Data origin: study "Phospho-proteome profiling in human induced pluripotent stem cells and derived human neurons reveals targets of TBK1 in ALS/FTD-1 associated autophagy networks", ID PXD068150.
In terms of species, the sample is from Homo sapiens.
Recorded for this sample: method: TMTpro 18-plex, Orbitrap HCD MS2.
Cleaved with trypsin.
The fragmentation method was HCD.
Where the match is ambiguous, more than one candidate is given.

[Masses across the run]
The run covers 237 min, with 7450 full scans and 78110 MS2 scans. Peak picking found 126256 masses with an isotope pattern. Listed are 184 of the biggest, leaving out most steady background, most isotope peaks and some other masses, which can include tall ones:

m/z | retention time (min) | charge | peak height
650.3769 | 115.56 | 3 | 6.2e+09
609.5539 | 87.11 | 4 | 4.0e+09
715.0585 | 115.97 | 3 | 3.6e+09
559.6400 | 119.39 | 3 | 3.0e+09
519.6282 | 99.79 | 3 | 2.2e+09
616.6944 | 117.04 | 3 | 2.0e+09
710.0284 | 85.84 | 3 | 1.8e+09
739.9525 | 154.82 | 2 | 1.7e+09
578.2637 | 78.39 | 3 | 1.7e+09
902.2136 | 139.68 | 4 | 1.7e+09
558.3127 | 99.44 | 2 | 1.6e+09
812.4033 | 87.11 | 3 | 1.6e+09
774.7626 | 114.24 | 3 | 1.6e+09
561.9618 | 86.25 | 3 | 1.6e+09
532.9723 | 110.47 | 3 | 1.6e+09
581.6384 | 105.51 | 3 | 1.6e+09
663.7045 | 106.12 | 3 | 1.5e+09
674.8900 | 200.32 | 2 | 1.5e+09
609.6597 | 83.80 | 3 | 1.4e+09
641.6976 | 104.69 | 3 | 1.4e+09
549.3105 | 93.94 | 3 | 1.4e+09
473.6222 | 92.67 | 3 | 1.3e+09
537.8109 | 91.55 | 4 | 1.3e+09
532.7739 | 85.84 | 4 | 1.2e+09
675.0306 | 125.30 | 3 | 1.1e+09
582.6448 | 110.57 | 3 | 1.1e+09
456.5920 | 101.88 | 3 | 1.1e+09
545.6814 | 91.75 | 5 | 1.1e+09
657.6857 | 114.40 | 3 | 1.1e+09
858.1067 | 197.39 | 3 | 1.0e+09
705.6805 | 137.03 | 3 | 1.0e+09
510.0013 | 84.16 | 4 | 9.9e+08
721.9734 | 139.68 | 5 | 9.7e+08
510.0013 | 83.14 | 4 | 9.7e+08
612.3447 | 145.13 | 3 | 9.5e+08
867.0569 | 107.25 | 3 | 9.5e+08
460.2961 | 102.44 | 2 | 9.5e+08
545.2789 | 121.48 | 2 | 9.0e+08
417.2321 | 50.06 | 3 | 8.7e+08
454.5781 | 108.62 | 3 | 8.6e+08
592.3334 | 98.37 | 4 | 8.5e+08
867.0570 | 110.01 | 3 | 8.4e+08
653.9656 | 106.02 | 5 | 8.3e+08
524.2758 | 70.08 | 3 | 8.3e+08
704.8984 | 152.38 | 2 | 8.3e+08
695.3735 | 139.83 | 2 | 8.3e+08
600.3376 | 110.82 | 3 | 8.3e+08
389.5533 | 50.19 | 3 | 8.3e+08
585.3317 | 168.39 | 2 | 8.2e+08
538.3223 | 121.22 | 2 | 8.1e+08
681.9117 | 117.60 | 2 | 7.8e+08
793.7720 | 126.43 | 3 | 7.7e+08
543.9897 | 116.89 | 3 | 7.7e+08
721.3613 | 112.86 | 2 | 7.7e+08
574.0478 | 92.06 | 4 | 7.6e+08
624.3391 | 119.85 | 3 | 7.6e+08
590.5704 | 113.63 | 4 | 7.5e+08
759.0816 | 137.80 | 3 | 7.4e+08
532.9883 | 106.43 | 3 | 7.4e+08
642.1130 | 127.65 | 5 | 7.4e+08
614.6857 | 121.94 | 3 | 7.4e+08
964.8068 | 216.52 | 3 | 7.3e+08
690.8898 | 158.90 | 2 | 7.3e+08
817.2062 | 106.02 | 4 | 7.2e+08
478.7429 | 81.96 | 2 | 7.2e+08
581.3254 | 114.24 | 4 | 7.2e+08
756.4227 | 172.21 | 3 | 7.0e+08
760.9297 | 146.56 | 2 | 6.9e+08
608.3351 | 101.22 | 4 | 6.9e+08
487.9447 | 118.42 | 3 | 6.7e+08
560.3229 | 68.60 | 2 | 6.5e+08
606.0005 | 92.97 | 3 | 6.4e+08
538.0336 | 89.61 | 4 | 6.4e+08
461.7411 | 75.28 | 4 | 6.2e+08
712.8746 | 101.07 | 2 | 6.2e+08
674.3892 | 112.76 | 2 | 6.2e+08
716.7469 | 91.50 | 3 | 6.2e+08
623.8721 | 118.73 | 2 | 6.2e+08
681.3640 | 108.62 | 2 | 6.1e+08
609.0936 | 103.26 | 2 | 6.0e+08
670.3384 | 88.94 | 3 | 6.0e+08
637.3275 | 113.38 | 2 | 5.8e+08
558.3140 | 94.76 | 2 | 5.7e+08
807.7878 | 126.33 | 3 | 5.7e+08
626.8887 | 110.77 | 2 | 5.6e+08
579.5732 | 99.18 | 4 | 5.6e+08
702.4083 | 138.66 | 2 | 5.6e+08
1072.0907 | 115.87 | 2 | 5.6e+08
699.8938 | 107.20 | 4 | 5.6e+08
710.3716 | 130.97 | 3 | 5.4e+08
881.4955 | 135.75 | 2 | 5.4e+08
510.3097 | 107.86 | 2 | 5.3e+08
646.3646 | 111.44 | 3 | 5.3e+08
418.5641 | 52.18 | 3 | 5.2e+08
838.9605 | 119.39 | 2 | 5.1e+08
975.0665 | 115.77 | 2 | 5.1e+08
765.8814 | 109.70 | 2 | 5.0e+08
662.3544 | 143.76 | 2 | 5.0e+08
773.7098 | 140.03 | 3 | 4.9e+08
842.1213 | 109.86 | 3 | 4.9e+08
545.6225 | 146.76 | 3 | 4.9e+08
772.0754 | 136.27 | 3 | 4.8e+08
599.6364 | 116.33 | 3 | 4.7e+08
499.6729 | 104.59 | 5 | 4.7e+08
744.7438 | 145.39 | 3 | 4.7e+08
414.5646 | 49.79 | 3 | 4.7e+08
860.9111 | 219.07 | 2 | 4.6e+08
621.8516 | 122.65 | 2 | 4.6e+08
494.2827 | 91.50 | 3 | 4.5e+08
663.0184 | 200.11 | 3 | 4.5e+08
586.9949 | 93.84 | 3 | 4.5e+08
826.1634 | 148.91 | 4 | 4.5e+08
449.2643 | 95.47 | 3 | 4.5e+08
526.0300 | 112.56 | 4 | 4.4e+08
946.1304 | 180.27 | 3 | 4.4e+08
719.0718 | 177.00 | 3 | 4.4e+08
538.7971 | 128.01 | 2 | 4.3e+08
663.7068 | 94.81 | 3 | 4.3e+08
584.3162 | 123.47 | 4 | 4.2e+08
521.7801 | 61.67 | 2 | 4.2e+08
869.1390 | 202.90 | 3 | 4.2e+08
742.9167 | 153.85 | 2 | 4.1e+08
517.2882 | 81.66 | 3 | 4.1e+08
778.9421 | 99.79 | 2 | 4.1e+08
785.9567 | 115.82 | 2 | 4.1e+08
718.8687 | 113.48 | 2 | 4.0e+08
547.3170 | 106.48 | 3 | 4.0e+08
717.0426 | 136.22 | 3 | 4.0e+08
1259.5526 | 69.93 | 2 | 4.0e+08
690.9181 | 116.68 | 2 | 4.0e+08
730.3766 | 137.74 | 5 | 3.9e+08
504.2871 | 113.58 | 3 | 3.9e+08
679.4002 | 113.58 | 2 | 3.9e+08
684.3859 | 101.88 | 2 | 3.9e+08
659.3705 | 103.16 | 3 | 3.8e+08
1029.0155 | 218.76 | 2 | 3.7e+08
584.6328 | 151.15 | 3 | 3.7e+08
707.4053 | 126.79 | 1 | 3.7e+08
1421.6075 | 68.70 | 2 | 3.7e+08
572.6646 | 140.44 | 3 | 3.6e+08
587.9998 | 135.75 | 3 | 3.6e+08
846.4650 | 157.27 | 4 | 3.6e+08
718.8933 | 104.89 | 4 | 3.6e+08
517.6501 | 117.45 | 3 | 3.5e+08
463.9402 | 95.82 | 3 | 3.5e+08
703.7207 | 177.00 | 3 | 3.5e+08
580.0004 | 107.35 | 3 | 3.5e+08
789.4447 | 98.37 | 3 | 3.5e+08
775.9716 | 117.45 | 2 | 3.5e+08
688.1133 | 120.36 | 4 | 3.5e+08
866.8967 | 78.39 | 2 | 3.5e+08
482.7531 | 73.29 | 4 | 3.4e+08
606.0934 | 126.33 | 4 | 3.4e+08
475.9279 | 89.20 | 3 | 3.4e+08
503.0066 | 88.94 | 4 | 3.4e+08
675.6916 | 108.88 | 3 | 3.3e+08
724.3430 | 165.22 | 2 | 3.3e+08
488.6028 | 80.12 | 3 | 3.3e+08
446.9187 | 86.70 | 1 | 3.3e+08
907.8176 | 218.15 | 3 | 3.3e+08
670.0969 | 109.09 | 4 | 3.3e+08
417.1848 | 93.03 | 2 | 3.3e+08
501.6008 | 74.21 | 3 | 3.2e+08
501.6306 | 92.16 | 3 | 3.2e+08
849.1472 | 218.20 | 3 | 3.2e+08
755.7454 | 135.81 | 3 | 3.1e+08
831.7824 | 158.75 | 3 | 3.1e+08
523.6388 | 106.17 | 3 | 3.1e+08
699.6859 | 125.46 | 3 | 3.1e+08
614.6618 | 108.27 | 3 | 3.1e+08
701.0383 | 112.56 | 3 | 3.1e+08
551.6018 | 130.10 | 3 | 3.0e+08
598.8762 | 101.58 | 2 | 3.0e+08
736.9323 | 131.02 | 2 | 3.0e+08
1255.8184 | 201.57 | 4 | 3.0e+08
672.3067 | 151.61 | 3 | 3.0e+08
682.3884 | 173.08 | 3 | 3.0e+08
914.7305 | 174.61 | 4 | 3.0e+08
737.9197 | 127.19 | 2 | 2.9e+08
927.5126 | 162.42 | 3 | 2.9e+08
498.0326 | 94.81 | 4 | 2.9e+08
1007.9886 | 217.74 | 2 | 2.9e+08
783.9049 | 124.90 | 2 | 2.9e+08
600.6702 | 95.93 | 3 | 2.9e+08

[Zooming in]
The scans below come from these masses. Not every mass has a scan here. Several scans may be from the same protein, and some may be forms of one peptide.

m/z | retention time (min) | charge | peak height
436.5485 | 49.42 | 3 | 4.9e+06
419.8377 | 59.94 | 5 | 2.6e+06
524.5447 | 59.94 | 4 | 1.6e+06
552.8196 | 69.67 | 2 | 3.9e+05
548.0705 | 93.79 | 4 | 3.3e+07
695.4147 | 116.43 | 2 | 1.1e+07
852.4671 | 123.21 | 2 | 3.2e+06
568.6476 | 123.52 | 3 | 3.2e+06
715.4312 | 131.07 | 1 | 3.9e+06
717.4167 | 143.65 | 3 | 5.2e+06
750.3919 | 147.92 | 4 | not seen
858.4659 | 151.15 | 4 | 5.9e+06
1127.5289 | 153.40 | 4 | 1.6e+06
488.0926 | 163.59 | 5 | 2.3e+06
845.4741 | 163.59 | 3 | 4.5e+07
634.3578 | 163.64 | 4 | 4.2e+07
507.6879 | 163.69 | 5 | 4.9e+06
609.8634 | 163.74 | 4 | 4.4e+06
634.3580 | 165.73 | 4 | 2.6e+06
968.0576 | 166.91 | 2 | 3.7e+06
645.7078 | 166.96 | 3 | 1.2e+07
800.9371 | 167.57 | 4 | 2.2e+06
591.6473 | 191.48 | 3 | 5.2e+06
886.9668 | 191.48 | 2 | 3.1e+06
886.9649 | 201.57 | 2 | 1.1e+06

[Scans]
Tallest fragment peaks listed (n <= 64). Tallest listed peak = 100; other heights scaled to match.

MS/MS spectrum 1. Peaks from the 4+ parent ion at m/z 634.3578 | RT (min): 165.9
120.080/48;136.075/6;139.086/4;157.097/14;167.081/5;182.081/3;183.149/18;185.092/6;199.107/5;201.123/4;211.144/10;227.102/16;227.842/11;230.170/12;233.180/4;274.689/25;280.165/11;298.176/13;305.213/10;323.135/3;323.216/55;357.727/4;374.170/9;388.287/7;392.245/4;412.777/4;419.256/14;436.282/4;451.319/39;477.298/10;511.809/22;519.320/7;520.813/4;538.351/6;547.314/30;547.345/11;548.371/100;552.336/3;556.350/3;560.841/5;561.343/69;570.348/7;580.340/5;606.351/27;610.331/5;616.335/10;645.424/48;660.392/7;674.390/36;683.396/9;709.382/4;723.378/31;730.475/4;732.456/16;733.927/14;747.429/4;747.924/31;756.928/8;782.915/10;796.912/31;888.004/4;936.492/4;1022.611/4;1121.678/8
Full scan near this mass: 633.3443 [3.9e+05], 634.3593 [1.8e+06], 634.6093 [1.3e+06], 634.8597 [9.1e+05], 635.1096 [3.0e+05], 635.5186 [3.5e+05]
Proposed peptide: (tmtpro)-SK(tmtpro)ES(ph)VPEFPLSPPK(tmtpro), 0.99
Assigned peaks: imm. F at 120.08, internal SP-CO at 157.10, internal SP-H2O at 167.08, internal PL-CO at 183.15, internal SP at 185.09, internal PE-CO at 199.11, internal LS at 201.12, internal PL at 211.14, internal PE at 227.10, y2++ at 274.69, internal PLS-H2O at 280.17, internal PLS at 298.18, cleaved tag at 305.21, y3++ at 323.22, y4-H2O++ at 357.73, internal PEF at 374.17, b1 at 392.25, b2++ at 412.78, y1 at 451.32, b3++ at 477.30, b4-H3PO4++ at 511.81, y2 at 548.37, b5-H3PO4++ at 561.34, b5++ at 610.33, y3 at 645.42, b7-H3PO4++ at 674.39, b7++ at 723.38, y4 at 732.46, b8-H3PO4++ at 747.92, b8++ at 796.91, b11-H2O++ at 936.49, b4-H3PO4 at 1022.61, b5-H3PO4 at 1121.68

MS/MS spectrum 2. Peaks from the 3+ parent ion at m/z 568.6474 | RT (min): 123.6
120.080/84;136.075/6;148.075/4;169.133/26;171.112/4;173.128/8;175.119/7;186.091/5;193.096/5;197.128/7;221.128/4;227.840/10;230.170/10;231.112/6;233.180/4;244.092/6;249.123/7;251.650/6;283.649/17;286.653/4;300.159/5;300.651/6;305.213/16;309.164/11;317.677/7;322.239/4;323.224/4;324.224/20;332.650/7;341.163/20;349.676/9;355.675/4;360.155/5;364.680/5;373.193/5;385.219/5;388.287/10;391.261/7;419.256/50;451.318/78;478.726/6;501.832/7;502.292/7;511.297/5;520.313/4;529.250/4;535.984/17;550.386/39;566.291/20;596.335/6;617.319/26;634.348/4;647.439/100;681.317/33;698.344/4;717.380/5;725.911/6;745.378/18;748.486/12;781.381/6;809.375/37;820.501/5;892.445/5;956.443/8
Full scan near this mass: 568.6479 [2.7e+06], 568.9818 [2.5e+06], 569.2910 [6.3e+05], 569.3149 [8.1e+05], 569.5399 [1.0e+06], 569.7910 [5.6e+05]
Proposed peptide: (tmtpro)-NM(ox)DQFTPVK(tmtpro), 0.99
Assigned peaks: imm. F at 120.08, internal PV-CO at 169.13, internal PV at 197.13, internal FT-CO at 221.13, internal FT-H2O at 231.11, internal DQ at 244.09, internal FT at 249.12, cleaved tag at 305.21, y3++ at 324.22, a1 at 391.26, b1 at 419.26, y1 at 451.32, b2-CH4SO at 502.29, y2 at 550.39, b2 at 566.29, b3-CH4SO at 617.32, y3 at 647.44, b3 at 681.32, b4-CH4SO at 745.38, y4 at 748.49, a4 at 781.38, b4 at 809.38, b5-CH4SO at 892.45, b5 at 956.44

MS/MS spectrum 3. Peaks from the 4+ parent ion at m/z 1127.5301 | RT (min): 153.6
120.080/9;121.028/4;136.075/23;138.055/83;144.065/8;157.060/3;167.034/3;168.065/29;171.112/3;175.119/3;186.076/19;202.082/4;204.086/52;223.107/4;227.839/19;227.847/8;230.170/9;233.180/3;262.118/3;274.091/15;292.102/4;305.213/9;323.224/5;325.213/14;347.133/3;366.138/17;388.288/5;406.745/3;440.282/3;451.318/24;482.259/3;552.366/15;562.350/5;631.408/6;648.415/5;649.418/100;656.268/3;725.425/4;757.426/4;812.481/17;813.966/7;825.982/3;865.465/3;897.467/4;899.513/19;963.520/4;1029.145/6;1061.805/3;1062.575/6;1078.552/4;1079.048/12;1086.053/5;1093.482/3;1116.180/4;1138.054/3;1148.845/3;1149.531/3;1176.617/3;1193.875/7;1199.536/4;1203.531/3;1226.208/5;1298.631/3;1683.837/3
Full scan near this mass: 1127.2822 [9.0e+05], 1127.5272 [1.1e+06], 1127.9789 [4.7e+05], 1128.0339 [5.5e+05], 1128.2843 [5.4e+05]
Proposed peptide: (tmtpro)-K(tmtpro)AEM(ox)GRFS(ph)ISPDEDSSSYSSNSDFNYSYPTK(tmtpro) via the M+2 peak, 0.85
Assigned peaks: imm. F at 120.08, imm. Y at 136.08, cleaved tag at 305.21, y3++ at 325.21, y4++ at 406.75, y1 at 451.32, y2 at 552.37, y3-H2O at 631.41, y3 at 649.42, b8-H3PO4++ at 757.43, y4 at 812.48, b9-H3PO4++ at 813.97, b10-H2O++ at 897.47, y5 at 899.51, b12-H3PO4++ at 963.52, y6 at 1062.58, y7 at 1176.62

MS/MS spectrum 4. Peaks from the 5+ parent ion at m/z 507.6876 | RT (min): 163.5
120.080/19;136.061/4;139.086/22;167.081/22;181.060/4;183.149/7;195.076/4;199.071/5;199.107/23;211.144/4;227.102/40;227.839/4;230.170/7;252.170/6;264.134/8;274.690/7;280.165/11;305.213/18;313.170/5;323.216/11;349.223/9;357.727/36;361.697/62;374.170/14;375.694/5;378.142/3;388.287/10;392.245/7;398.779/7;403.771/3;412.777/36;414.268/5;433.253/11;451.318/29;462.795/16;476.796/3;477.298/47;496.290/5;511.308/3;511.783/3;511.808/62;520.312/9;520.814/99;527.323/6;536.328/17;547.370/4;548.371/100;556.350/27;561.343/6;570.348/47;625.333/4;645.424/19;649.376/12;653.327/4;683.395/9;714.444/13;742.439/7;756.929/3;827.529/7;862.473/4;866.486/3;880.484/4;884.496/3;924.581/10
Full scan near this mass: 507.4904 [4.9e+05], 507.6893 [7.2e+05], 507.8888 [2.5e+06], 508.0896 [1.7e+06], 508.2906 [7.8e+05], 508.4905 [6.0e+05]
The same neutral mass as scan 1, at another charge, but 2 min earlier. A modification may sit on another residue here, which would move the fragments between the two sites. Shared peaks include scan 1's b1, b2++, b3++, y1, y2, y2++, y3 and y3++.
Proposed peptide: (tmtpro)-SK(tmtpro)ESVPEFPLS(ph)PPK(tmtpro), 0.99
Assigned peaks: imm. F at 120.08, internal PL-CO at 183.15, internal PE-CO at 199.11, internal PL at 211.14, internal PE at 227.10, y2++ at 274.69, cleaved tag at 305.21, y3++ at 323.22, y4-H3PO4++ at 357.73, internal PEF at 374.17, internal PLS(ph) at 378.14, b1 at 392.25, b2-H2O++ at 403.77, b2++ at 412.78, y5-H3PO4++ at 414.27, y1 at 451.32, y6-H3PO4++ at 462.80, b3++ at 477.30, y6++ at 511.78, b4-H2O++ at 511.81, b4++ at 520.81, y7-H3PO4++ at 536.33, y2 at 548.37, b5-H2O++ at 561.34, b5++ at 570.35, y3 at 645.42, y9-H3PO4++ at 649.38, b7++ at 683.40, y4-H3PO4 at 714.44, b8++ at 756.93, y5-H3PO4 at 827.53, y6-H3PO4 at 924.58

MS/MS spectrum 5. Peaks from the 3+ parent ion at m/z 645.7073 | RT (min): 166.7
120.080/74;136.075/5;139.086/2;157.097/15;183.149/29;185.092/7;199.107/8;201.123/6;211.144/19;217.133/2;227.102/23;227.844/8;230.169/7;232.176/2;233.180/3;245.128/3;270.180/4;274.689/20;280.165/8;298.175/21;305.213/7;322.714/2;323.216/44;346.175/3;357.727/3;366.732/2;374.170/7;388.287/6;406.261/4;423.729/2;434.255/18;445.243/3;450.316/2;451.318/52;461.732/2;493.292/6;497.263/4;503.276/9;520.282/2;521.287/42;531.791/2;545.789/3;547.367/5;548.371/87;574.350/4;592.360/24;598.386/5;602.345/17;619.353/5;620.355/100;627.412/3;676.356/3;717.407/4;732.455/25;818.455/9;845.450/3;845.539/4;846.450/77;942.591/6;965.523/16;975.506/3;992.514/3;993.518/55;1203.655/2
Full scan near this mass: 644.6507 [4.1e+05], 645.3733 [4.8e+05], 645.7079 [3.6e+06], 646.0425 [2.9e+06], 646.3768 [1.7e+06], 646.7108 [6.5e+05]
Against scan 4, this peptide measures about 599.30 Da lighter. Recurring here: that scan's y1, y2, y2++ and y3++.
Proposed peptide: (tmtpro)-ESVPEFPLSPPK(tmtpro), 0.99
Assigned peaks: imm. F at 120.08, internal SP-CO at 157.10, internal PL-CO at 183.15, internal SP at 185.09, internal PE-CO at 199.11, internal LS at 201.12, internal PL at 211.14, internal FP-CO at 217.13, internal PE at 227.10, internal FP at 245.13, y2++ at 274.69, internal PLS-H2O at 280.17, internal PLS at 298.18, cleaved tag at 305.21, y3++ at 323.22, y4-H2O++ at 357.73, y4++ at 366.73, internal PEF at 374.17, a1 at 406.26, b1 at 434.26, internal FPLS at 445.24, y1 at 451.32, a2 at 493.29, b2-H2O at 503.28, b2 at 521.29, y2 at 548.37, a3 at 592.36, b3-H2O at 602.35, b3 at 620.36, y3-H2O at 627.41, b4 at 717.41, y4 at 732.46, a5 at 818.46, y5 at 845.54, b5 at 846.45, y6 at 942.59, a6 at 965.52, b6-H2O at 975.51, b6 at 993.52, b8 at 1203.66

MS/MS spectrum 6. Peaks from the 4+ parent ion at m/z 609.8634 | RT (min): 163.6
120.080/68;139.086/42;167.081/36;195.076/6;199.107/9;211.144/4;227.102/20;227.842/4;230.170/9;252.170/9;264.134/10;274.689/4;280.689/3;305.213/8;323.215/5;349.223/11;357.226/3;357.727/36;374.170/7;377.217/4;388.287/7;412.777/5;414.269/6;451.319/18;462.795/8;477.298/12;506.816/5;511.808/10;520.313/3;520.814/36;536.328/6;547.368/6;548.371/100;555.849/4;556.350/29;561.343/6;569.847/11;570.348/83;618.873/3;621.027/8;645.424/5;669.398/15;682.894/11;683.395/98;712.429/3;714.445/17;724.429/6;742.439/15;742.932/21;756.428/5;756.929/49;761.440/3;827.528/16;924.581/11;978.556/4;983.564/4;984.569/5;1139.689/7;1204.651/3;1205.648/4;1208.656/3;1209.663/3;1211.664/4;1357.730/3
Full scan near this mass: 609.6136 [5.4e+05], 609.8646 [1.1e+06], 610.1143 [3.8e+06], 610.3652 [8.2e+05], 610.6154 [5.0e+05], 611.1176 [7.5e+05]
Against scan 4, this peptide measures about 97.98 Da lighter. The peaks in common include scan 4's b5++, b7++, b8++, y1, y2, y2++, y3 and y3++. Moved by the same mass, divided by the ion's charge: scan 4's y6++ to 462.80.
Proposed peptide: (tmtpro)-SK(tmtpro)ESVPEFPLS(-h2o)PPK(tmtpro), 0.90
Assigned peaks: imm. F at 120.08, internal S(-h2o)P-CO at 139.09, internal S(-h2o)P at 167.08, internal PE-CO at 199.11, internal PL at 211.14, internal PE at 227.10, internal S(-h2o)PP at 264.13, y2++ at 274.69, cleaved tag at 305.21, y3++ at 323.22, y4++ at 357.73, internal PEF at 374.17, internal PLS(-h2o)P at 377.22, b2++ at 412.78, y5++ at 414.27, y1 at 451.32, y6++ at 462.80, b3++ at 477.30, b4-H2O++ at 511.81, b4++ at 520.81, y7++ at 536.33, y2 at 548.37, b5-H2O++ at 561.34, b5++ at 570.35, b6++ at 618.87, y3 at 645.42, b7++ at 683.40, y4 at 714.45, b8++ at 756.93, y5 at 827.53, y6 at 924.58, b5 at 1139.69

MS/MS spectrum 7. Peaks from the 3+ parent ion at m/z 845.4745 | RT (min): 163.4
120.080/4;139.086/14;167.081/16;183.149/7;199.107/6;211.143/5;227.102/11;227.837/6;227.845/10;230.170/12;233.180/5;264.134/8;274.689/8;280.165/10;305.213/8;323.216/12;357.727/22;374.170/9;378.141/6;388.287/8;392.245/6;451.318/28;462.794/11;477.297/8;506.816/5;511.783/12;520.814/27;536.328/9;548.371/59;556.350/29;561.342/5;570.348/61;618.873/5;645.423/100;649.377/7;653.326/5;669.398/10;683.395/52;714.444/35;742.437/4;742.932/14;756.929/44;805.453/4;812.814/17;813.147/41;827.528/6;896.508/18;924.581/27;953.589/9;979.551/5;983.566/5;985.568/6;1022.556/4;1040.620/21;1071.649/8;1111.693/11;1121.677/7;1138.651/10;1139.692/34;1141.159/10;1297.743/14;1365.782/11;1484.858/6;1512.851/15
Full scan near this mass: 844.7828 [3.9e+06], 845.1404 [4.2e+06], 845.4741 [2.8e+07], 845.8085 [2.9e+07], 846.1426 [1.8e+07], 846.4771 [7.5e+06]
The same neutral mass as scan 4, in a different charge state and at about the same time. Shared peaks include scan 4's b7++, b8++, y1, y2, y2++, y3, y3++ and y6++.
Proposed peptide: (tmtpro)-SK(tmtpro)ESVPEFPLS(ph)PPK(tmtpro), 0.99
Assigned peaks: imm. F at 120.08, internal PL-CO at 183.15, internal PE-CO at 199.11, internal PL at 211.14, internal PE at 227.10, y2++ at 274.69, cleaved tag at 305.21, y3++ at 323.22, y4-H3PO4++ at 357.73, internal PEF at 374.17, internal PLS(ph) at 378.14, b1 at 392.25, y1 at 451.32, y6-H3PO4++ at 462.79, b3++ at 477.30, y6++ at 511.78, b4++ at 520.81, y7-H3PO4++ at 536.33, y2 at 548.37, b5-H2O++ at 561.34, b5++ at 570.35, b6++ at 618.87, y3 at 645.42, y9-H3PO4++ at 649.38, b7++ at 683.40, y4-H3PO4 at 714.44, b8++ at 756.93, b9++ at 805.45, precursor-H3PO4+++ at 812.81, precursor-H3PO4+++ isotope at 813.15, y5-H3PO4 at 827.53, b11-H3PO4++ at 896.51, y6-H3PO4 at 924.58, b3 at 953.59, y6 at 1022.56, b4 at 1040.62, y7-H3PO4 at 1071.65, a5 at 1111.69, b5-H2O at 1121.68, b5 at 1139.69, y9-H3PO4 at 1297.74, b7 at 1365.78, a8 at 1484.86, b8 at 1512.85

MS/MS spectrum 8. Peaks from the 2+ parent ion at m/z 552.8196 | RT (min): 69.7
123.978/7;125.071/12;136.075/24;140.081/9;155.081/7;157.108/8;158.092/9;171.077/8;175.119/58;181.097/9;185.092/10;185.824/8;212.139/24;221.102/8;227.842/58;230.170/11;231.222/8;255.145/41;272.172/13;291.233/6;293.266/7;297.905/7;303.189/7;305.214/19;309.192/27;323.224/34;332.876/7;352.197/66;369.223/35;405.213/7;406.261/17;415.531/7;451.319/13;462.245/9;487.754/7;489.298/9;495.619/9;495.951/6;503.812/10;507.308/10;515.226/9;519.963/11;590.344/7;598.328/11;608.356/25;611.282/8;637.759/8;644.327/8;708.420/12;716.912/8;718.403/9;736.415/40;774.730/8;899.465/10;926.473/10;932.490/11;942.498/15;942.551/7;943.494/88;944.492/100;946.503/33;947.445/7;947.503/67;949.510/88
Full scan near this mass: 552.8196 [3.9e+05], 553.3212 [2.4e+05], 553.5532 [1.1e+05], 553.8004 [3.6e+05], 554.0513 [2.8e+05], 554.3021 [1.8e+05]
Proposed peptide: (tmtpro)-TTTQPPR, 0.99
Assigned peaks: y1-H2O at 157.11, y1-NH3 at 158.09, y1 at 175.12, y2-NH3 at 255.15, y2 at 272.17, cleaved tag at 305.21, y3-NH3 at 352.20, y3 at 369.22, b1 at 406.26, b2-H2O at 489.30, b2 at 507.31, b3-H2O at 590.34, y5 at 598.33, b3 at 608.36, a4 at 708.42, b4-H2O at 718.40, b4 at 736.42

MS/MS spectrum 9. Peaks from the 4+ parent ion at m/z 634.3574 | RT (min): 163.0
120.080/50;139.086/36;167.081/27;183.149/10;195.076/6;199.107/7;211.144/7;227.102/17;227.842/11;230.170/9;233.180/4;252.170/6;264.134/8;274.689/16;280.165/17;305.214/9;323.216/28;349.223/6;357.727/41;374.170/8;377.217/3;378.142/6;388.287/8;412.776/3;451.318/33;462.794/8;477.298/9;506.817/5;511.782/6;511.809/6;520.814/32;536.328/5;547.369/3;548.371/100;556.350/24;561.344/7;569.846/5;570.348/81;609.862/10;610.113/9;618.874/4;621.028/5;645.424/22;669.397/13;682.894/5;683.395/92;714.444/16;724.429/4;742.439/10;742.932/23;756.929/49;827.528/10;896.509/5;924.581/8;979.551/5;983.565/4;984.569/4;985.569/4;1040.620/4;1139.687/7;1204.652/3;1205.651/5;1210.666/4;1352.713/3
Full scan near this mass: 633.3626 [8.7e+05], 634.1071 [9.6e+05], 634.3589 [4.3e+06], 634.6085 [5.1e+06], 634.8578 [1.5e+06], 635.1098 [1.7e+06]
Same neutral mass as scan 4, in a different charge state and at about the same time. Shared peaks include that scan's b7++, b8++, y1, y2, y2++, y3, y3++ and y6++.
Proposed peptide: (tmtpro)-SK(tmtpro)ESVPEFPLS(ph)PPK(tmtpro), 0.99
Assigned peaks: imm. F at 120.08, internal PL-CO at 183.15, internal PE-CO at 199.11, internal PL at 211.14, internal PE at 227.10, y2++ at 274.69, cleaved tag at 305.21, y3++ at 323.22, y4-H3PO4++ at 357.73, internal PEF at 374.17, internal PLS(ph) at 378.14, b2++ at 412.78, y1 at 451.32, y6-H3PO4++ at 462.79, b3++ at 477.30, y6++ at 511.78, b4-H2O++ at 511.81, b4++ at 520.81, y7-H3PO4++ at 536.33, y2 at 548.37, b5-H2O++ at 561.34, b5++ at 570.35, precursor-H3PO4++++ at 609.86, precursor-H3PO4++++ isotope at 610.11, b6++ at 618.87, y3 at 645.42, b7++ at 683.40, y4-H3PO4 at 714.44, b8++ at 756.93, y5-H3PO4 at 827.53, b11-H3PO4++ at 896.51, y6-H3PO4 at 924.58, b4 at 1040.62, b5 at 1139.69

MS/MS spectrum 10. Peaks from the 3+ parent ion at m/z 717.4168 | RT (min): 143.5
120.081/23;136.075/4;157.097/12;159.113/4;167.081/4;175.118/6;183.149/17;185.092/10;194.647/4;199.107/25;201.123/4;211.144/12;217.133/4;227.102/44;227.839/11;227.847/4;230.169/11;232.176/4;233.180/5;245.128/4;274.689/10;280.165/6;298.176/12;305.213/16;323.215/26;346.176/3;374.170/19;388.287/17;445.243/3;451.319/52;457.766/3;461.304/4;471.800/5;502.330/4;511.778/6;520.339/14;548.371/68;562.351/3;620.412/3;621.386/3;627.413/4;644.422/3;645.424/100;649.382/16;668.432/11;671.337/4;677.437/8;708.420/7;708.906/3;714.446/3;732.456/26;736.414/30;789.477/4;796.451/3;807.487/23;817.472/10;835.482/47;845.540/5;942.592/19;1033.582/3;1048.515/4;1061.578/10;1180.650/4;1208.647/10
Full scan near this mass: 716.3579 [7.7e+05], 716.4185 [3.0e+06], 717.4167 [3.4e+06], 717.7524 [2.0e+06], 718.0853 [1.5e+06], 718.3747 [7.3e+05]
Compared with scan 5, this peptide measures about 215.13 Da heavier. Shared peaks include scan 5's y1, y2, y2++, y3++, y4, y5 and y6. Shifted by that mass: scan 5's b1 to 649.38 (b3 here), b2 to 736.41 (b4 here), b3 to 835.48 (b5 here), b5 to 1061.58 (b7 here), b6 to 1208.65 (b8 here).
Proposed peptide: SK(tmtpro)ESVPEFPLSPPK(tmtpro), 0.99
Assigned peaks: imm. F at 120.08, internal SP-CO at 157.10, internal SP-H2O at 167.08, internal PL-CO at 183.15, internal SP at 185.09, internal PE-CO at 199.11, internal LS at 201.12, internal PL at 211.14, internal FP-CO at 217.13, internal PE at 227.10, internal FP at 245.13, y2++ at 274.69, internal PLS-H2O at 280.17, internal PLS at 298.18, cleaved tag at 305.21, y3++ at 323.22, internal PEF at 374.17, internal FPLS at 445.24, y1 at 451.32, b6-H2O++ at 457.77, y6++ at 471.80, b2-H2O at 502.33, b2 at 520.34, y2 at 548.37, internal K(tmtpro)E at 562.35, a3 at 621.39, y3-H2O at 627.41, y3 at 645.42, b3 at 649.38, internal PEFPLS at 671.34, a4 at 708.42, y4-H2O at 714.45, y4 at 732.46, b4 at 736.41, a5 at 807.49, b5-H2O at 817.47, b5 at 835.48, y5 at 845.54, y6 at 942.59, a7 at 1033.58, b7 at 1061.58, a8 at 1180.65, b8 at 1208.65

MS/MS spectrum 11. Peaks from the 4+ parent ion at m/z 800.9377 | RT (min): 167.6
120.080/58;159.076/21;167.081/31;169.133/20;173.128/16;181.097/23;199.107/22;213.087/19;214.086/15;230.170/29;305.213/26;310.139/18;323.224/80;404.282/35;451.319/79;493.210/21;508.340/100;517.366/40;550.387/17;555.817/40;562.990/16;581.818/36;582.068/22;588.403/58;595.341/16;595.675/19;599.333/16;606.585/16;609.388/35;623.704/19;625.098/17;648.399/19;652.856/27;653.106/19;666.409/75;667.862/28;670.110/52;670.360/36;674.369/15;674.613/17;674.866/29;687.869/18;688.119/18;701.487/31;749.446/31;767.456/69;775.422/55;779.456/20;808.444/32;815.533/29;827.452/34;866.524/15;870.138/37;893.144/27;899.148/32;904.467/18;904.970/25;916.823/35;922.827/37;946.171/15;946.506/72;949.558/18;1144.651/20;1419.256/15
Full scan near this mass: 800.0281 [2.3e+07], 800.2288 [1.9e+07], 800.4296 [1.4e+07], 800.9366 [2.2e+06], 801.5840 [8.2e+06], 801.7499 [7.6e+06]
Proposed peptide: no peptide assigned

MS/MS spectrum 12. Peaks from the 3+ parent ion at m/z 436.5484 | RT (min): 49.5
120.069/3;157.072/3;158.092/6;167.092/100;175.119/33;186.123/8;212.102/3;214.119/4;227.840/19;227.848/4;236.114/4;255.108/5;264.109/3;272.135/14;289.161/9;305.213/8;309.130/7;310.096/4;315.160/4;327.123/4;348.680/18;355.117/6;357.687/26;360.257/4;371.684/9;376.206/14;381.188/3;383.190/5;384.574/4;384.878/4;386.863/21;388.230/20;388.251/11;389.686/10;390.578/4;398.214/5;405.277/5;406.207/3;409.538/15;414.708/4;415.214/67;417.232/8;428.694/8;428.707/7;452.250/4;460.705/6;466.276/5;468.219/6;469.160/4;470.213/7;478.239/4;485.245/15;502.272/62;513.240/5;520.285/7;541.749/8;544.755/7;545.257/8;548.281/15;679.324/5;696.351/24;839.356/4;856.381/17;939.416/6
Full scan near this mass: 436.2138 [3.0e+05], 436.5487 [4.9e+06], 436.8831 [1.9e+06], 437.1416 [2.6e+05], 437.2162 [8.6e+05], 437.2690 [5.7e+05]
Proposed peptide: not identified

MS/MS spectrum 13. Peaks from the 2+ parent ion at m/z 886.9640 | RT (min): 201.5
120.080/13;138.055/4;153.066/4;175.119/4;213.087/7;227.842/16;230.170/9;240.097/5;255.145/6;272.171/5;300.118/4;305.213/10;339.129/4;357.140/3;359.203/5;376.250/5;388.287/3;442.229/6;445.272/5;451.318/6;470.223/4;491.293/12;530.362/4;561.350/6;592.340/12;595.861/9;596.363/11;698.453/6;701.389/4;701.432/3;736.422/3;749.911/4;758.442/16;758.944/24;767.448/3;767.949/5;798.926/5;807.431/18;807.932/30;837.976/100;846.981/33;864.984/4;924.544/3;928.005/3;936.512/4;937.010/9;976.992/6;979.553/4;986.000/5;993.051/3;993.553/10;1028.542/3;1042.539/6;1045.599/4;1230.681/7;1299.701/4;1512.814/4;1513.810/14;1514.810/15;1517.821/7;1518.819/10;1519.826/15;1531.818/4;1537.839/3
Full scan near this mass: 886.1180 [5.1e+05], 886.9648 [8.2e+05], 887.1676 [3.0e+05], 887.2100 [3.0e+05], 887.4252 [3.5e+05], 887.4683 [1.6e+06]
Proposed peptide: (tmtpro)-AS(ph)GQAFELILSPR, 0.99
Assigned peaks: imm. F at 120.08, y1 at 175.12, y2-NH3 at 255.15, y2 at 272.17, cleaved tag at 305.21, y3 at 359.20, b1 at 376.25, b2-H3PO4 at 445.27, y6 at 698.45, b5-H3PO4 at 701.39, precursor-H3PO4++ at 837.98, y9 at 1045.60, y11 at 1230.68, y12-H3PO4 at 1299.70

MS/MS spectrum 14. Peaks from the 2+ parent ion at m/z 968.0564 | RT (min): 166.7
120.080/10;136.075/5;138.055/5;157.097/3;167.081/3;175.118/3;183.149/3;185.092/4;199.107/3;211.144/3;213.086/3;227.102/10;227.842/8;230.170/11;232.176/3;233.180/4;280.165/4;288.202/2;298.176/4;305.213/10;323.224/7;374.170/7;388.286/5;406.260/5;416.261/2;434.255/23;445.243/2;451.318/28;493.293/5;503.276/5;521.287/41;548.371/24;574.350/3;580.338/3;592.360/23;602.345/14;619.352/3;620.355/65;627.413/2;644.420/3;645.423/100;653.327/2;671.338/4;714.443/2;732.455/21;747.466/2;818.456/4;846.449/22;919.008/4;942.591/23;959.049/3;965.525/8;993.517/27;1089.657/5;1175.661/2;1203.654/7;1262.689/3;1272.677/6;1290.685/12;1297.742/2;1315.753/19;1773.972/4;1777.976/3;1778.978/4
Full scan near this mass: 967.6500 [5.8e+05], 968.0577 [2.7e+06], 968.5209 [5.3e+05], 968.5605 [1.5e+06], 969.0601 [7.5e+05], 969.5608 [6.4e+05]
The same neutral mass as scan 5, at another charge and at about the same time. Recurring here: scan 5's b3, b5, b6, b8, y1, y2, y4 and y6.
Proposed peptide: (tmtpro)-ESVPEFPLSPPK(tmtpro), 0.99
Assigned peaks: imm. F at 120.08, internal SP-CO at 157.10, internal SP-H2O at 167.08, internal PL-CO at 183.15, internal SP at 185.09, internal PE-CO at 199.11, internal PL at 211.14, internal PE at 227.10, internal PLS-H2O at 280.17, internal PLS at 298.18, cleaved tag at 305.21, internal PEF at 374.17, a1 at 406.26, b1 at 434.26, internal FPLS at 445.24, y1 at 451.32, a2 at 493.29, b2-H2O at 503.28, b2 at 521.29, y2 at 548.37, a3 at 592.36, b3-H2O at 602.35, b3 at 620.36, y3-H2O at 627.41, y3 at 645.42, internal PEFPLS at 671.34, y4-H2O at 714.44, y4 at 732.46, a5 at 818.46, b5 at 846.45, y6 at 942.59, precursor-H2O++ at 959.05, a6 at 965.53, b6 at 993.52, y7 at 1089.66, a8 at 1175.66, b8 at 1203.65, a9 at 1262.69, b9-H2O at 1272.68, b9 at 1290.69, y9-H2O at 1297.74, y9 at 1315.75

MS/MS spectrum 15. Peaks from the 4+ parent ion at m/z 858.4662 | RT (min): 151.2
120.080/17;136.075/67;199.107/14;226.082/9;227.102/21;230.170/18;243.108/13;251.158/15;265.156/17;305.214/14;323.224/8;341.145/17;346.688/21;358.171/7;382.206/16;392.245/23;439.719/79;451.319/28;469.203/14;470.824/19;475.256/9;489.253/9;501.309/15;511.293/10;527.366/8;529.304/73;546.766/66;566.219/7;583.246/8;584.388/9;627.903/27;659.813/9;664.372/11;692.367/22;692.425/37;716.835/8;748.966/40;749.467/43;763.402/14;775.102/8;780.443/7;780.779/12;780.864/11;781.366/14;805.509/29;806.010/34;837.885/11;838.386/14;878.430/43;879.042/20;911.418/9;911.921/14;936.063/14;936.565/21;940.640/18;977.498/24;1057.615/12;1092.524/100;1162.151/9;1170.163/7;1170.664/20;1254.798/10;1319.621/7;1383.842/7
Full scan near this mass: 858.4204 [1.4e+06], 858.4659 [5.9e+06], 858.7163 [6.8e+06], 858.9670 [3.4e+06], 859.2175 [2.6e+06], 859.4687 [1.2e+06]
Proposed peptide: (tmtpro)-SHYADVDPENQNFLLESNLGK(tmtpro)K(tmtpro), 0.99
Assigned peaks: imm. F at 120.08, imm. Y at 136.08, internal PE-CO at 199.11, internal PE at 227.10, internal NQ at 243.11, b2++ at 265.16, cleaved tag at 305.21, internal PEN at 341.15, b3++ at 346.69, b4++ at 382.21, b1 at 392.25, b5++ at 439.72, y1 at 451.32, internal PENQ at 469.20, y3++ at 470.82, b6++ at 489.25, a2 at 501.31, b2-H2O at 511.29, y4++ at 527.37, b2 at 529.30, b7++ at 546.77, internal PENQN at 583.25, y5++ at 584.39, y6++ at 627.90, b9++ at 659.81, a3 at 664.37, b3 at 692.37, y7++ at 692.43, b10++ at 716.84, y8++ at 748.97, y8++ isotope at 749.47, b4 at 763.40, y15+++ at 780.44, y15+++ isotope at 780.78, b11++ at 780.86, b11++ isotope at 781.37, y9++ at 805.51, y9++ isotope at 806.01, b12++ at 837.89, b12++ isotope at 838.39, b5 at 878.43, y10++ at 879.04, b13++ at 911.42, b13++ isotope at 911.92, y11++ at 936.06, y11++ isotope at 936.57, y3 at 940.64, b6 at 977.50, b7 at 1092.52, y15++ at 1170.16, y6 at 1254.80, y7 at 1383.84

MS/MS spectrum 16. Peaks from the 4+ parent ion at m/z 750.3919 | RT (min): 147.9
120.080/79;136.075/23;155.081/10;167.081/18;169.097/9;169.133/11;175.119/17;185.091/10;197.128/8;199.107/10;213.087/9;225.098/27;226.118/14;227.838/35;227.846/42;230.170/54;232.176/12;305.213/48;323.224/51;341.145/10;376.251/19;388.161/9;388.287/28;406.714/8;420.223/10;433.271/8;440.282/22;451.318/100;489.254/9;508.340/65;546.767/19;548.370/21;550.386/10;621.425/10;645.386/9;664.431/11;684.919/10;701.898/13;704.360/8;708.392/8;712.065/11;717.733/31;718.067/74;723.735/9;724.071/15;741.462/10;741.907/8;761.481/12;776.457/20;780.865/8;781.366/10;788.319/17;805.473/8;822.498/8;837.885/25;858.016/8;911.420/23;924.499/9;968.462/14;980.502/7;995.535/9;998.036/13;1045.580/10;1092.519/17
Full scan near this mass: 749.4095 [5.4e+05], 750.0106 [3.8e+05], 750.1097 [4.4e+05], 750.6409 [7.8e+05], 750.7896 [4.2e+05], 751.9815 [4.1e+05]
Compared with scan 15, this peptide measures about 432.30 Da lighter. The peaks in common include scan 15's b6++, b7, b7++, b11++, b12++, b13++ and y1. Moved by the same mass: scan 15's y3 to 508.34 (y2 here), y6 to 822.50 (y5 here).
Proposed peptide: (tmtpro)-SHYADVDPENQNFLLESNLGK(tmtpro), 0.90
Assigned peaks: imm. F at 120.08, imm. Y at 136.08, cleaved tag at 305.21, internal PEN at 341.15, y1 at 451.32, b6++ at 489.25, y2 at 508.34, b7++ at 546.77, y3 at 621.43, b11++ at 780.87, b11++ isotope at 781.37, y5-NH3 at 805.47, y5 at 822.50, b12++ at 837.89, b13++ at 911.42, b7 at 1092.52

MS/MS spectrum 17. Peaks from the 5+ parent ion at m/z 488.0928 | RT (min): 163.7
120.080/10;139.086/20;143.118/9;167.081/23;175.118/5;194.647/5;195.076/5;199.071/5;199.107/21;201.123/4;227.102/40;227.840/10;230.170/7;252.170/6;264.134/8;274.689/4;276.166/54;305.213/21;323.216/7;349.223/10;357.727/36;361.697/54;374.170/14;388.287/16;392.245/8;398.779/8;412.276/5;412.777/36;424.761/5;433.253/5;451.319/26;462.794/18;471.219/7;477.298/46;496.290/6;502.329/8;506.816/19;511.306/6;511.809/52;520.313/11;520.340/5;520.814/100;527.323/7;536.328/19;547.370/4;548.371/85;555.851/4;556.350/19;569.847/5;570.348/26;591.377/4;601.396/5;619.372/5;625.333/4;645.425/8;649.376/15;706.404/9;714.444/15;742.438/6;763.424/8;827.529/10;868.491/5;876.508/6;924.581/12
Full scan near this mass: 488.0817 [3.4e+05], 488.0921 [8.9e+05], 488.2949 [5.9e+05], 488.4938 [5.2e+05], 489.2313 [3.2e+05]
The same neutral mass as scan 6, in a different charge state and at about the same time. Shared peaks include that scan's y3, y3++, y4, y4++, y5, y6, y6++ and y7++.
Proposed peptide: (tmtpro)-SK(tmtpro)ESVPEFPLS(-h2o)PPK(tmtpro), 0.90
Assigned peaks: imm. F at 120.08, internal S(-h2o)P-CO at 139.09, internal S(-h2o)P at 167.08, internal PE-CO at 199.11, internal PE at 227.10, internal S(-h2o)PP at 264.13, y2++ at 274.69, cleaved tag at 305.21, y3++ at 323.22, y4++ at 357.73, internal PEF at 374.17, b1 at 392.25, b2++ at 412.78, y1 at 451.32, y6++ at 462.79, internal PEFP at 471.22, b3++ at 477.30, b4-H2O++ at 511.81, b4++ at 520.81, y7-H2O++ at 527.32, y7++ at 536.33, y2 at 548.37, b5++ at 570.35, y3 at 645.43, y9++ at 649.38, y4 at 714.44, y5 at 827.53, y6 at 924.58

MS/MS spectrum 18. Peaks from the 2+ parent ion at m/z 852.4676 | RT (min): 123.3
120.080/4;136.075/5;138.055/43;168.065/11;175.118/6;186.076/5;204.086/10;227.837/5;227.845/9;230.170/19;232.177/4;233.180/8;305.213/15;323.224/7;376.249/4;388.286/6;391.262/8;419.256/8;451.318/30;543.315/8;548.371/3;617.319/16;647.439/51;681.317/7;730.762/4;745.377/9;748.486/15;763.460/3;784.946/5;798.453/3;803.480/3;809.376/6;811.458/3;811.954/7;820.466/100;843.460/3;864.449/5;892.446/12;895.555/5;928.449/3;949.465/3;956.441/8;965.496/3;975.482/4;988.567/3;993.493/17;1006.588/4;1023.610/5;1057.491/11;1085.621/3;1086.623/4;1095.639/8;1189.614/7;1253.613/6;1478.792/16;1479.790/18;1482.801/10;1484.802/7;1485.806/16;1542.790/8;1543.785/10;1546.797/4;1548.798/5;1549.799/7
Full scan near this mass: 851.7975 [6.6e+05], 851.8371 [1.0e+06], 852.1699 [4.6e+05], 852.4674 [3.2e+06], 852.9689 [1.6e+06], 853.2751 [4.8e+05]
The same neutral mass as scan 2, at another charge and at about the same time. The peaks in common include that scan's b1, b3, b4, b5, y1, y3 and y4.
Proposed peptide: (tmtpro)-NM(ox)DQFTPVK(tmtpro), 0.99
Assigned peaks: imm. F at 120.08, cleaved tag at 305.21, a1 at 391.26, b1 at 419.26, y1 at 451.32, b3-CH4SO at 617.32, y3 at 647.44, b3 at 681.32, b4-CH4SO at 745.38, y4 at 748.49, b4 at 809.38, precursor-CH4SO++ at 820.47, precursor-H2O++ at 843.46, b5-CH4SO at 892.45, y5 at 895.56, a5 at 928.45, b5 at 956.44, b6-CH4SO at 993.49, y6-NH3 at 1006.59, y6 at 1023.61, b6 at 1057.49, b8-CH4SO at 1189.61, b8 at 1253.61

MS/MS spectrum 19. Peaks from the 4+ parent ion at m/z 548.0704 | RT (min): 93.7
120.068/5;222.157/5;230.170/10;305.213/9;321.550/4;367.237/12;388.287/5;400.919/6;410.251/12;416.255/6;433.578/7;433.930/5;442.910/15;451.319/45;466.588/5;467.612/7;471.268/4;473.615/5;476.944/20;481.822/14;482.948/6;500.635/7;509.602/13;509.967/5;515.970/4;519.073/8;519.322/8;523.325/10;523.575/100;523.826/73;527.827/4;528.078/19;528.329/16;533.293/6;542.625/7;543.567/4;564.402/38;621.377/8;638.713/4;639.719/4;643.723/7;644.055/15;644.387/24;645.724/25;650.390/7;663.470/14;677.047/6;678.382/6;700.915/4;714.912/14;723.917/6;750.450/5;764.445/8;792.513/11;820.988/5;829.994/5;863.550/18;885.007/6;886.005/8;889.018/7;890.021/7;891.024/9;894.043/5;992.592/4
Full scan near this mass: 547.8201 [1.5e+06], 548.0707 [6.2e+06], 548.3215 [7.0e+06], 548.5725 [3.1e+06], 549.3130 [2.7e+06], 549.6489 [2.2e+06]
Proposed peptide: (tmtpro)-RK(tmtpro)S(ph)HEAEVLK(tmtpro), 0.99
Assigned peaks: cleaved tag at 305.21, b5+++ at 442.91, y1 at 451.32, b6+++ at 466.59, b3-H3PO4++ at 481.82, b7+++ at 509.60, precursor-H3PO4++++ at 523.58, precursor-H3PO4++++ isotope at 523.83, b8+++ at 542.63, precursor-H2O++++ at 543.57, y2 at 564.40, b6-H3PO4++ at 650.39, y3 at 663.47, b7-H3PO4++ at 714.91, b8-H3PO4++ at 764.45, y4 at 792.51, b9-H3PO4++ at 820.99, y5 at 863.55, y6 at 992.59

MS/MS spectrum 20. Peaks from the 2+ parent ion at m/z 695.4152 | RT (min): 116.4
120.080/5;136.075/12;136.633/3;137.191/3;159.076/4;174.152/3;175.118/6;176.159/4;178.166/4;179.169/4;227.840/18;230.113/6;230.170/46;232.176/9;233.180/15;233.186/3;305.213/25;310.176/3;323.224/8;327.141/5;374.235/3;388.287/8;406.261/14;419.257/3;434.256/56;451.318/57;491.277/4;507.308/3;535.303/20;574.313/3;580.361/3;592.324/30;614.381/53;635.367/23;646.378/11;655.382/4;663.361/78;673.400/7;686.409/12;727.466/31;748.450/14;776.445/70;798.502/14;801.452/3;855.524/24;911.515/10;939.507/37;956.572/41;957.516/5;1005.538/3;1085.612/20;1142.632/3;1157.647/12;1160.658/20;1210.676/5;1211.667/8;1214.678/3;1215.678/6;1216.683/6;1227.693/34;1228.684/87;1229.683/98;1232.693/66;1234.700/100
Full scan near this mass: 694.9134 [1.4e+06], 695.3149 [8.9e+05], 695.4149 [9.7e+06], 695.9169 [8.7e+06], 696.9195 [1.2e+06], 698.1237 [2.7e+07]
Proposed peptide: (tmtpro)-ETGALYK(tmtpro), 0.99
Assigned peaks: imm. Y at 136.08, internal TG at 159.08, internal TGA at 230.11, cleaved tag at 305.21, a1 at 406.26, b1 at 434.26, y1 at 451.32, a2 at 507.31, b2 at 535.30, b3-H2O at 574.31, b3 at 592.32, y2 at 614.38, a4 at 635.37, b4 at 663.36, precursor-H2O++ at 686.41, y3 at 727.47, a5 at 748.45, b5 at 776.45, y4 at 798.50, y5 at 855.52, a6 at 911.52, b6 at 939.51, y6 at 956.57

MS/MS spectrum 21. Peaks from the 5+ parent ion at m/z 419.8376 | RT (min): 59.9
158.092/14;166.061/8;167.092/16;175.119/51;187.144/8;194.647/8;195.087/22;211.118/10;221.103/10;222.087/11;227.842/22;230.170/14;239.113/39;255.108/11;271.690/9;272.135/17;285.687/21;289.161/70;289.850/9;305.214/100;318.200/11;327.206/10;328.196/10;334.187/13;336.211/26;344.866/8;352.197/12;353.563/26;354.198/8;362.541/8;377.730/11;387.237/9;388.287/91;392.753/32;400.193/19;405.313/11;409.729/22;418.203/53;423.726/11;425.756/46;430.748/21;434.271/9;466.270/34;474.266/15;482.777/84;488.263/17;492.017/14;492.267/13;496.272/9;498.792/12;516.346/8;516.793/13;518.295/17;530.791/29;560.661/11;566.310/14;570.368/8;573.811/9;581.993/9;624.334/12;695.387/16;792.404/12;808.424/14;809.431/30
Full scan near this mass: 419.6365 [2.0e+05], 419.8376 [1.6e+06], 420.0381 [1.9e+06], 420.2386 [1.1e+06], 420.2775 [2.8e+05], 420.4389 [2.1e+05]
Proposed peptide: LTHK(tmtpro)M(ox)EANK(tmtpro)ENR, 0.99
Assigned peaks: y1-NH3 at 158.09, y1 at 175.12, a2 at 187.14, internal TH-CO at 211.12, internal TH-H2O at 221.10, internal TH at 239.11, y2-NH3 at 272.14, y2 at 289.16, cleaved tag at 305.21, b3-H2O at 334.19, b3 at 352.20, b6+++ at 354.20, b4++ at 392.75, y3-H2O at 400.19, y3 at 418.20, y4++ at 425.76, b5++ at 466.27, y5-NH3++ at 474.27, y5++ at 482.78, y6++ at 518.30, b6++ at 530.79, b7++ at 566.31, internal HK(tmtpro) at 570.37, y7-H2O++ at 573.81, y9+++ at 581.99

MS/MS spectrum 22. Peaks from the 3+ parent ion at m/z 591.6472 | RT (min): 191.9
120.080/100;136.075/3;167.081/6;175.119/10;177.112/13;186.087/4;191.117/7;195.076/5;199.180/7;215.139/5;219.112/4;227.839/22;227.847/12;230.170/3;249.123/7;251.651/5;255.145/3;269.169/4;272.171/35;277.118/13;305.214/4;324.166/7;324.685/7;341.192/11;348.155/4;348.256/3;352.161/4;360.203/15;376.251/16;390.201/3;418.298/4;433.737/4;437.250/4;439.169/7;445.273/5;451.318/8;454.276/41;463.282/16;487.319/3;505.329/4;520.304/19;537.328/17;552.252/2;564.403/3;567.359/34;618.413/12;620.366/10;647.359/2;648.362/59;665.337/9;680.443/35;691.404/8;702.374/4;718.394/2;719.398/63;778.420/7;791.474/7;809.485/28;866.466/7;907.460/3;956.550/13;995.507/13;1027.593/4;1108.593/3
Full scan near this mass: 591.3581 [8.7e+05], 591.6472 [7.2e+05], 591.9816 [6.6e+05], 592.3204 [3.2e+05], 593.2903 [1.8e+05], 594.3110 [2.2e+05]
Same neutral mass as scan 13, at another charge, but 10 min earlier. A modification may sit on another residue here, which would move the fragments between the two sites. Shared peaks include scan 13's b1, y1 and y2.
Proposed peptide: (tmtpro)-ASGQAFELILS(ph)PR, 0.99
Assigned peaks: imm. F at 120.08, y1 at 175.12, internal GQ at 186.09, internal AF-CO at 191.12, internal AF at 219.11, internal FE-CO at 249.12, y2-NH3 at 255.15, y2 at 272.17, internal FE at 277.12, cleaved tag at 305.21, y5-H2O++ at 324.17, y3-H3PO4 at 341.19, internal AFE at 348.16, a1 at 348.26, b1 at 376.25, internal FEL at 390.20, y3 at 439.17, b2-H2O at 445.27, y4-H3PO4 at 454.28, b2 at 463.28, b3 at 520.30, y4 at 552.25, y5-H3PO4 at 567.36, a4 at 620.37, b4 at 648.36, y5 at 665.34, y6-H3PO4 at 680.44, a5 at 691.40, b5-NH3 at 702.37, b5 at 719.40, y6 at 778.42, y7-H3PO4 at 809.49, b6 at 866.47, y7 at 907.46, y8-H3PO4 at 956.55, b7 at 995.51, y9-H3PO4 at 1027.59, b8 at 1108.59

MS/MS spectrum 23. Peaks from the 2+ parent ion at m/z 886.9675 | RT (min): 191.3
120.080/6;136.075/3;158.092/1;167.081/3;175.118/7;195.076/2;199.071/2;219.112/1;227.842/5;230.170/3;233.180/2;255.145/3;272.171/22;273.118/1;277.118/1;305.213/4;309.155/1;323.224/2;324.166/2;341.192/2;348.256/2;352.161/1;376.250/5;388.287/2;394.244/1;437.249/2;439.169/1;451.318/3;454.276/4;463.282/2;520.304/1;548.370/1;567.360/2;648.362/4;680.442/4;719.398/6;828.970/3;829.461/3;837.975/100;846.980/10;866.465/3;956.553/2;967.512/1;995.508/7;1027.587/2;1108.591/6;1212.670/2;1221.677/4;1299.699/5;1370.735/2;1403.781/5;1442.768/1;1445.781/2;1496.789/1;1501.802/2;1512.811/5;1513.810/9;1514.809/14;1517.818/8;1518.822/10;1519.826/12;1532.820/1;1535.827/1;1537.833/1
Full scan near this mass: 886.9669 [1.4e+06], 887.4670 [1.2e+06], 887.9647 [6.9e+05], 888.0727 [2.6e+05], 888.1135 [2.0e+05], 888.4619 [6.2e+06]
The same neutral mass as scan 22, at another charge. Recurring here: scan 22's b4, b5, b6, b7, b8, y1, y2 and y3.
Proposed peptide: (tmtpro)-ASGQAFELILS(ph)PR, 0.99
Assigned peaks: imm. F at 120.08, y1-NH3 at 158.09, y1 at 175.12, internal AF at 219.11, y2-NH3 at 255.15, y2 at 272.17, internal SGQ at 273.12, internal FE at 277.12, cleaved tag at 305.21, y3-H3PO4 at 341.19, a1 at 348.26, b1 at 376.25, y3 at 439.17, y4-H3PO4 at 454.28, b2 at 463.28, b3 at 520.30, y5-H3PO4 at 567.36, b4 at 648.36, y6-H3PO4 at 680.44, b5 at 719.40, precursor-H3PO4++ at 837.98, b6 at 866.47, y8-H3PO4 at 956.55, a7 at 967.51, b7 at 995.51, y9-H3PO4 at 1027.59, b8 at 1108.59, y11-H3PO4 at 1212.67, b9 at 1221.68, y12-H3PO4 at 1299.70, b11-H3PO4 at 1403.78

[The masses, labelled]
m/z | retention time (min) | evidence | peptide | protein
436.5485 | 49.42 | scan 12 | unlabelled | -
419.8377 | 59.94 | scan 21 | LTHK(tmtpro)M(ox)EANK(tmtpro)ENR | STMN1
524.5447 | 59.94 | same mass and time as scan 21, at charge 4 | LTHK(tmtpro)M(ox)EANK(tmtpro)ENR | STMN1
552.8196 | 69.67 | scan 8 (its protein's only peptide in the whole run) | (tmtpro)-TTTQPPR | FAM241B (rests on one peptide)
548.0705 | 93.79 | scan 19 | (tmtpro)-RK(tmtpro)S(ph)HEAEVLK(tmtpro) | STMN1
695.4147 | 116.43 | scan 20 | (tmtpro)-ETGALYK(tmtpro) | UGGT1
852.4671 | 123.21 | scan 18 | (tmtpro)-NM(ox)DQFTPVK(tmtpro) | CAPZA1
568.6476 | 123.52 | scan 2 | (tmtpro)-NM(ox)DQFTPVK(tmtpro) | CAPZA1
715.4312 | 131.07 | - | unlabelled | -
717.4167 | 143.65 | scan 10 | SK(tmtpro)ESVPEFPLSPPK(tmtpro) | STMN1
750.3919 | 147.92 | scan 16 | (tmtpro)-SHYADVDPENQNFLLESNLGK(tmtpro) | SLC38A2
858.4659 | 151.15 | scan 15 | (tmtpro)-SHYADVDPENQNFLLESNLGK(tmtpro)K(tmtpro) | SLC38A2
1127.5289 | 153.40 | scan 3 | (tmtpro)-K(tmtpro)AEM(ox)GRFS(ph)ISPDEDSSSYSSNSDFNYSYPTK(tmtpro) via the M+2 peak | SLC38A2
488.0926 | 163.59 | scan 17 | (tmtpro)-SK(tmtpro)ESVPEFPLS(-h2o)PPK(tmtpro) | STMN1
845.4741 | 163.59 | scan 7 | (tmtpro)-SK(tmtpro)ESVPEFPLS(ph)PPK(tmtpro) | STMN1
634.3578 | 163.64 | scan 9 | (tmtpro)-SK(tmtpro)ESVPEFPLS(ph)PPK(tmtpro) | STMN1
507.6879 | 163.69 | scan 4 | (tmtpro)-SK(tmtpro)ESVPEFPLS(ph)PPK(tmtpro) | STMN1
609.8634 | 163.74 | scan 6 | (tmtpro)-SK(tmtpro)ESVPEFPLS(-h2o)PPK(tmtpro) | STMN1
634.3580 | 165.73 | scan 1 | (tmtpro)-SK(tmtpro)ES(ph)VPEFPLSPPK(tmtpro) | STMN1
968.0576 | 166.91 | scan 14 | (tmtpro)-ESVPEFPLSPPK(tmtpro) | STMN1
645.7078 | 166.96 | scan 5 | (tmtpro)-ESVPEFPLSPPK(tmtpro) | STMN1
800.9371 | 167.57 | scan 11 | unlabelled | -
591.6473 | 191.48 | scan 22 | (tmtpro)-ASGQAFELILS(ph)PR | STMN1
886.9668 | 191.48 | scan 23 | (tmtpro)-ASGQAFELILS(ph)PR | STMN1
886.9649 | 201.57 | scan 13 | (tmtpro)-AS(ph)GQAFELILSPR | STMN1

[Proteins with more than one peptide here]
- Scans 1, 4, 5, 6, 7, 9, 10, 13, 14, 17, 19, 21, 22 and 23: 5 peptides of Stathmin (STMN1, P16949). These scans cover residues 15-41, 61-70 and 101-112 of its 149 residues.
- Scans 3, 15 and 16: 3 peptides of Sodium-coupled neutral amino acid symporter 2 (SLC38A2, Q96QD8). These scans cover residues 3-33 and 39-60 of its 506 residues.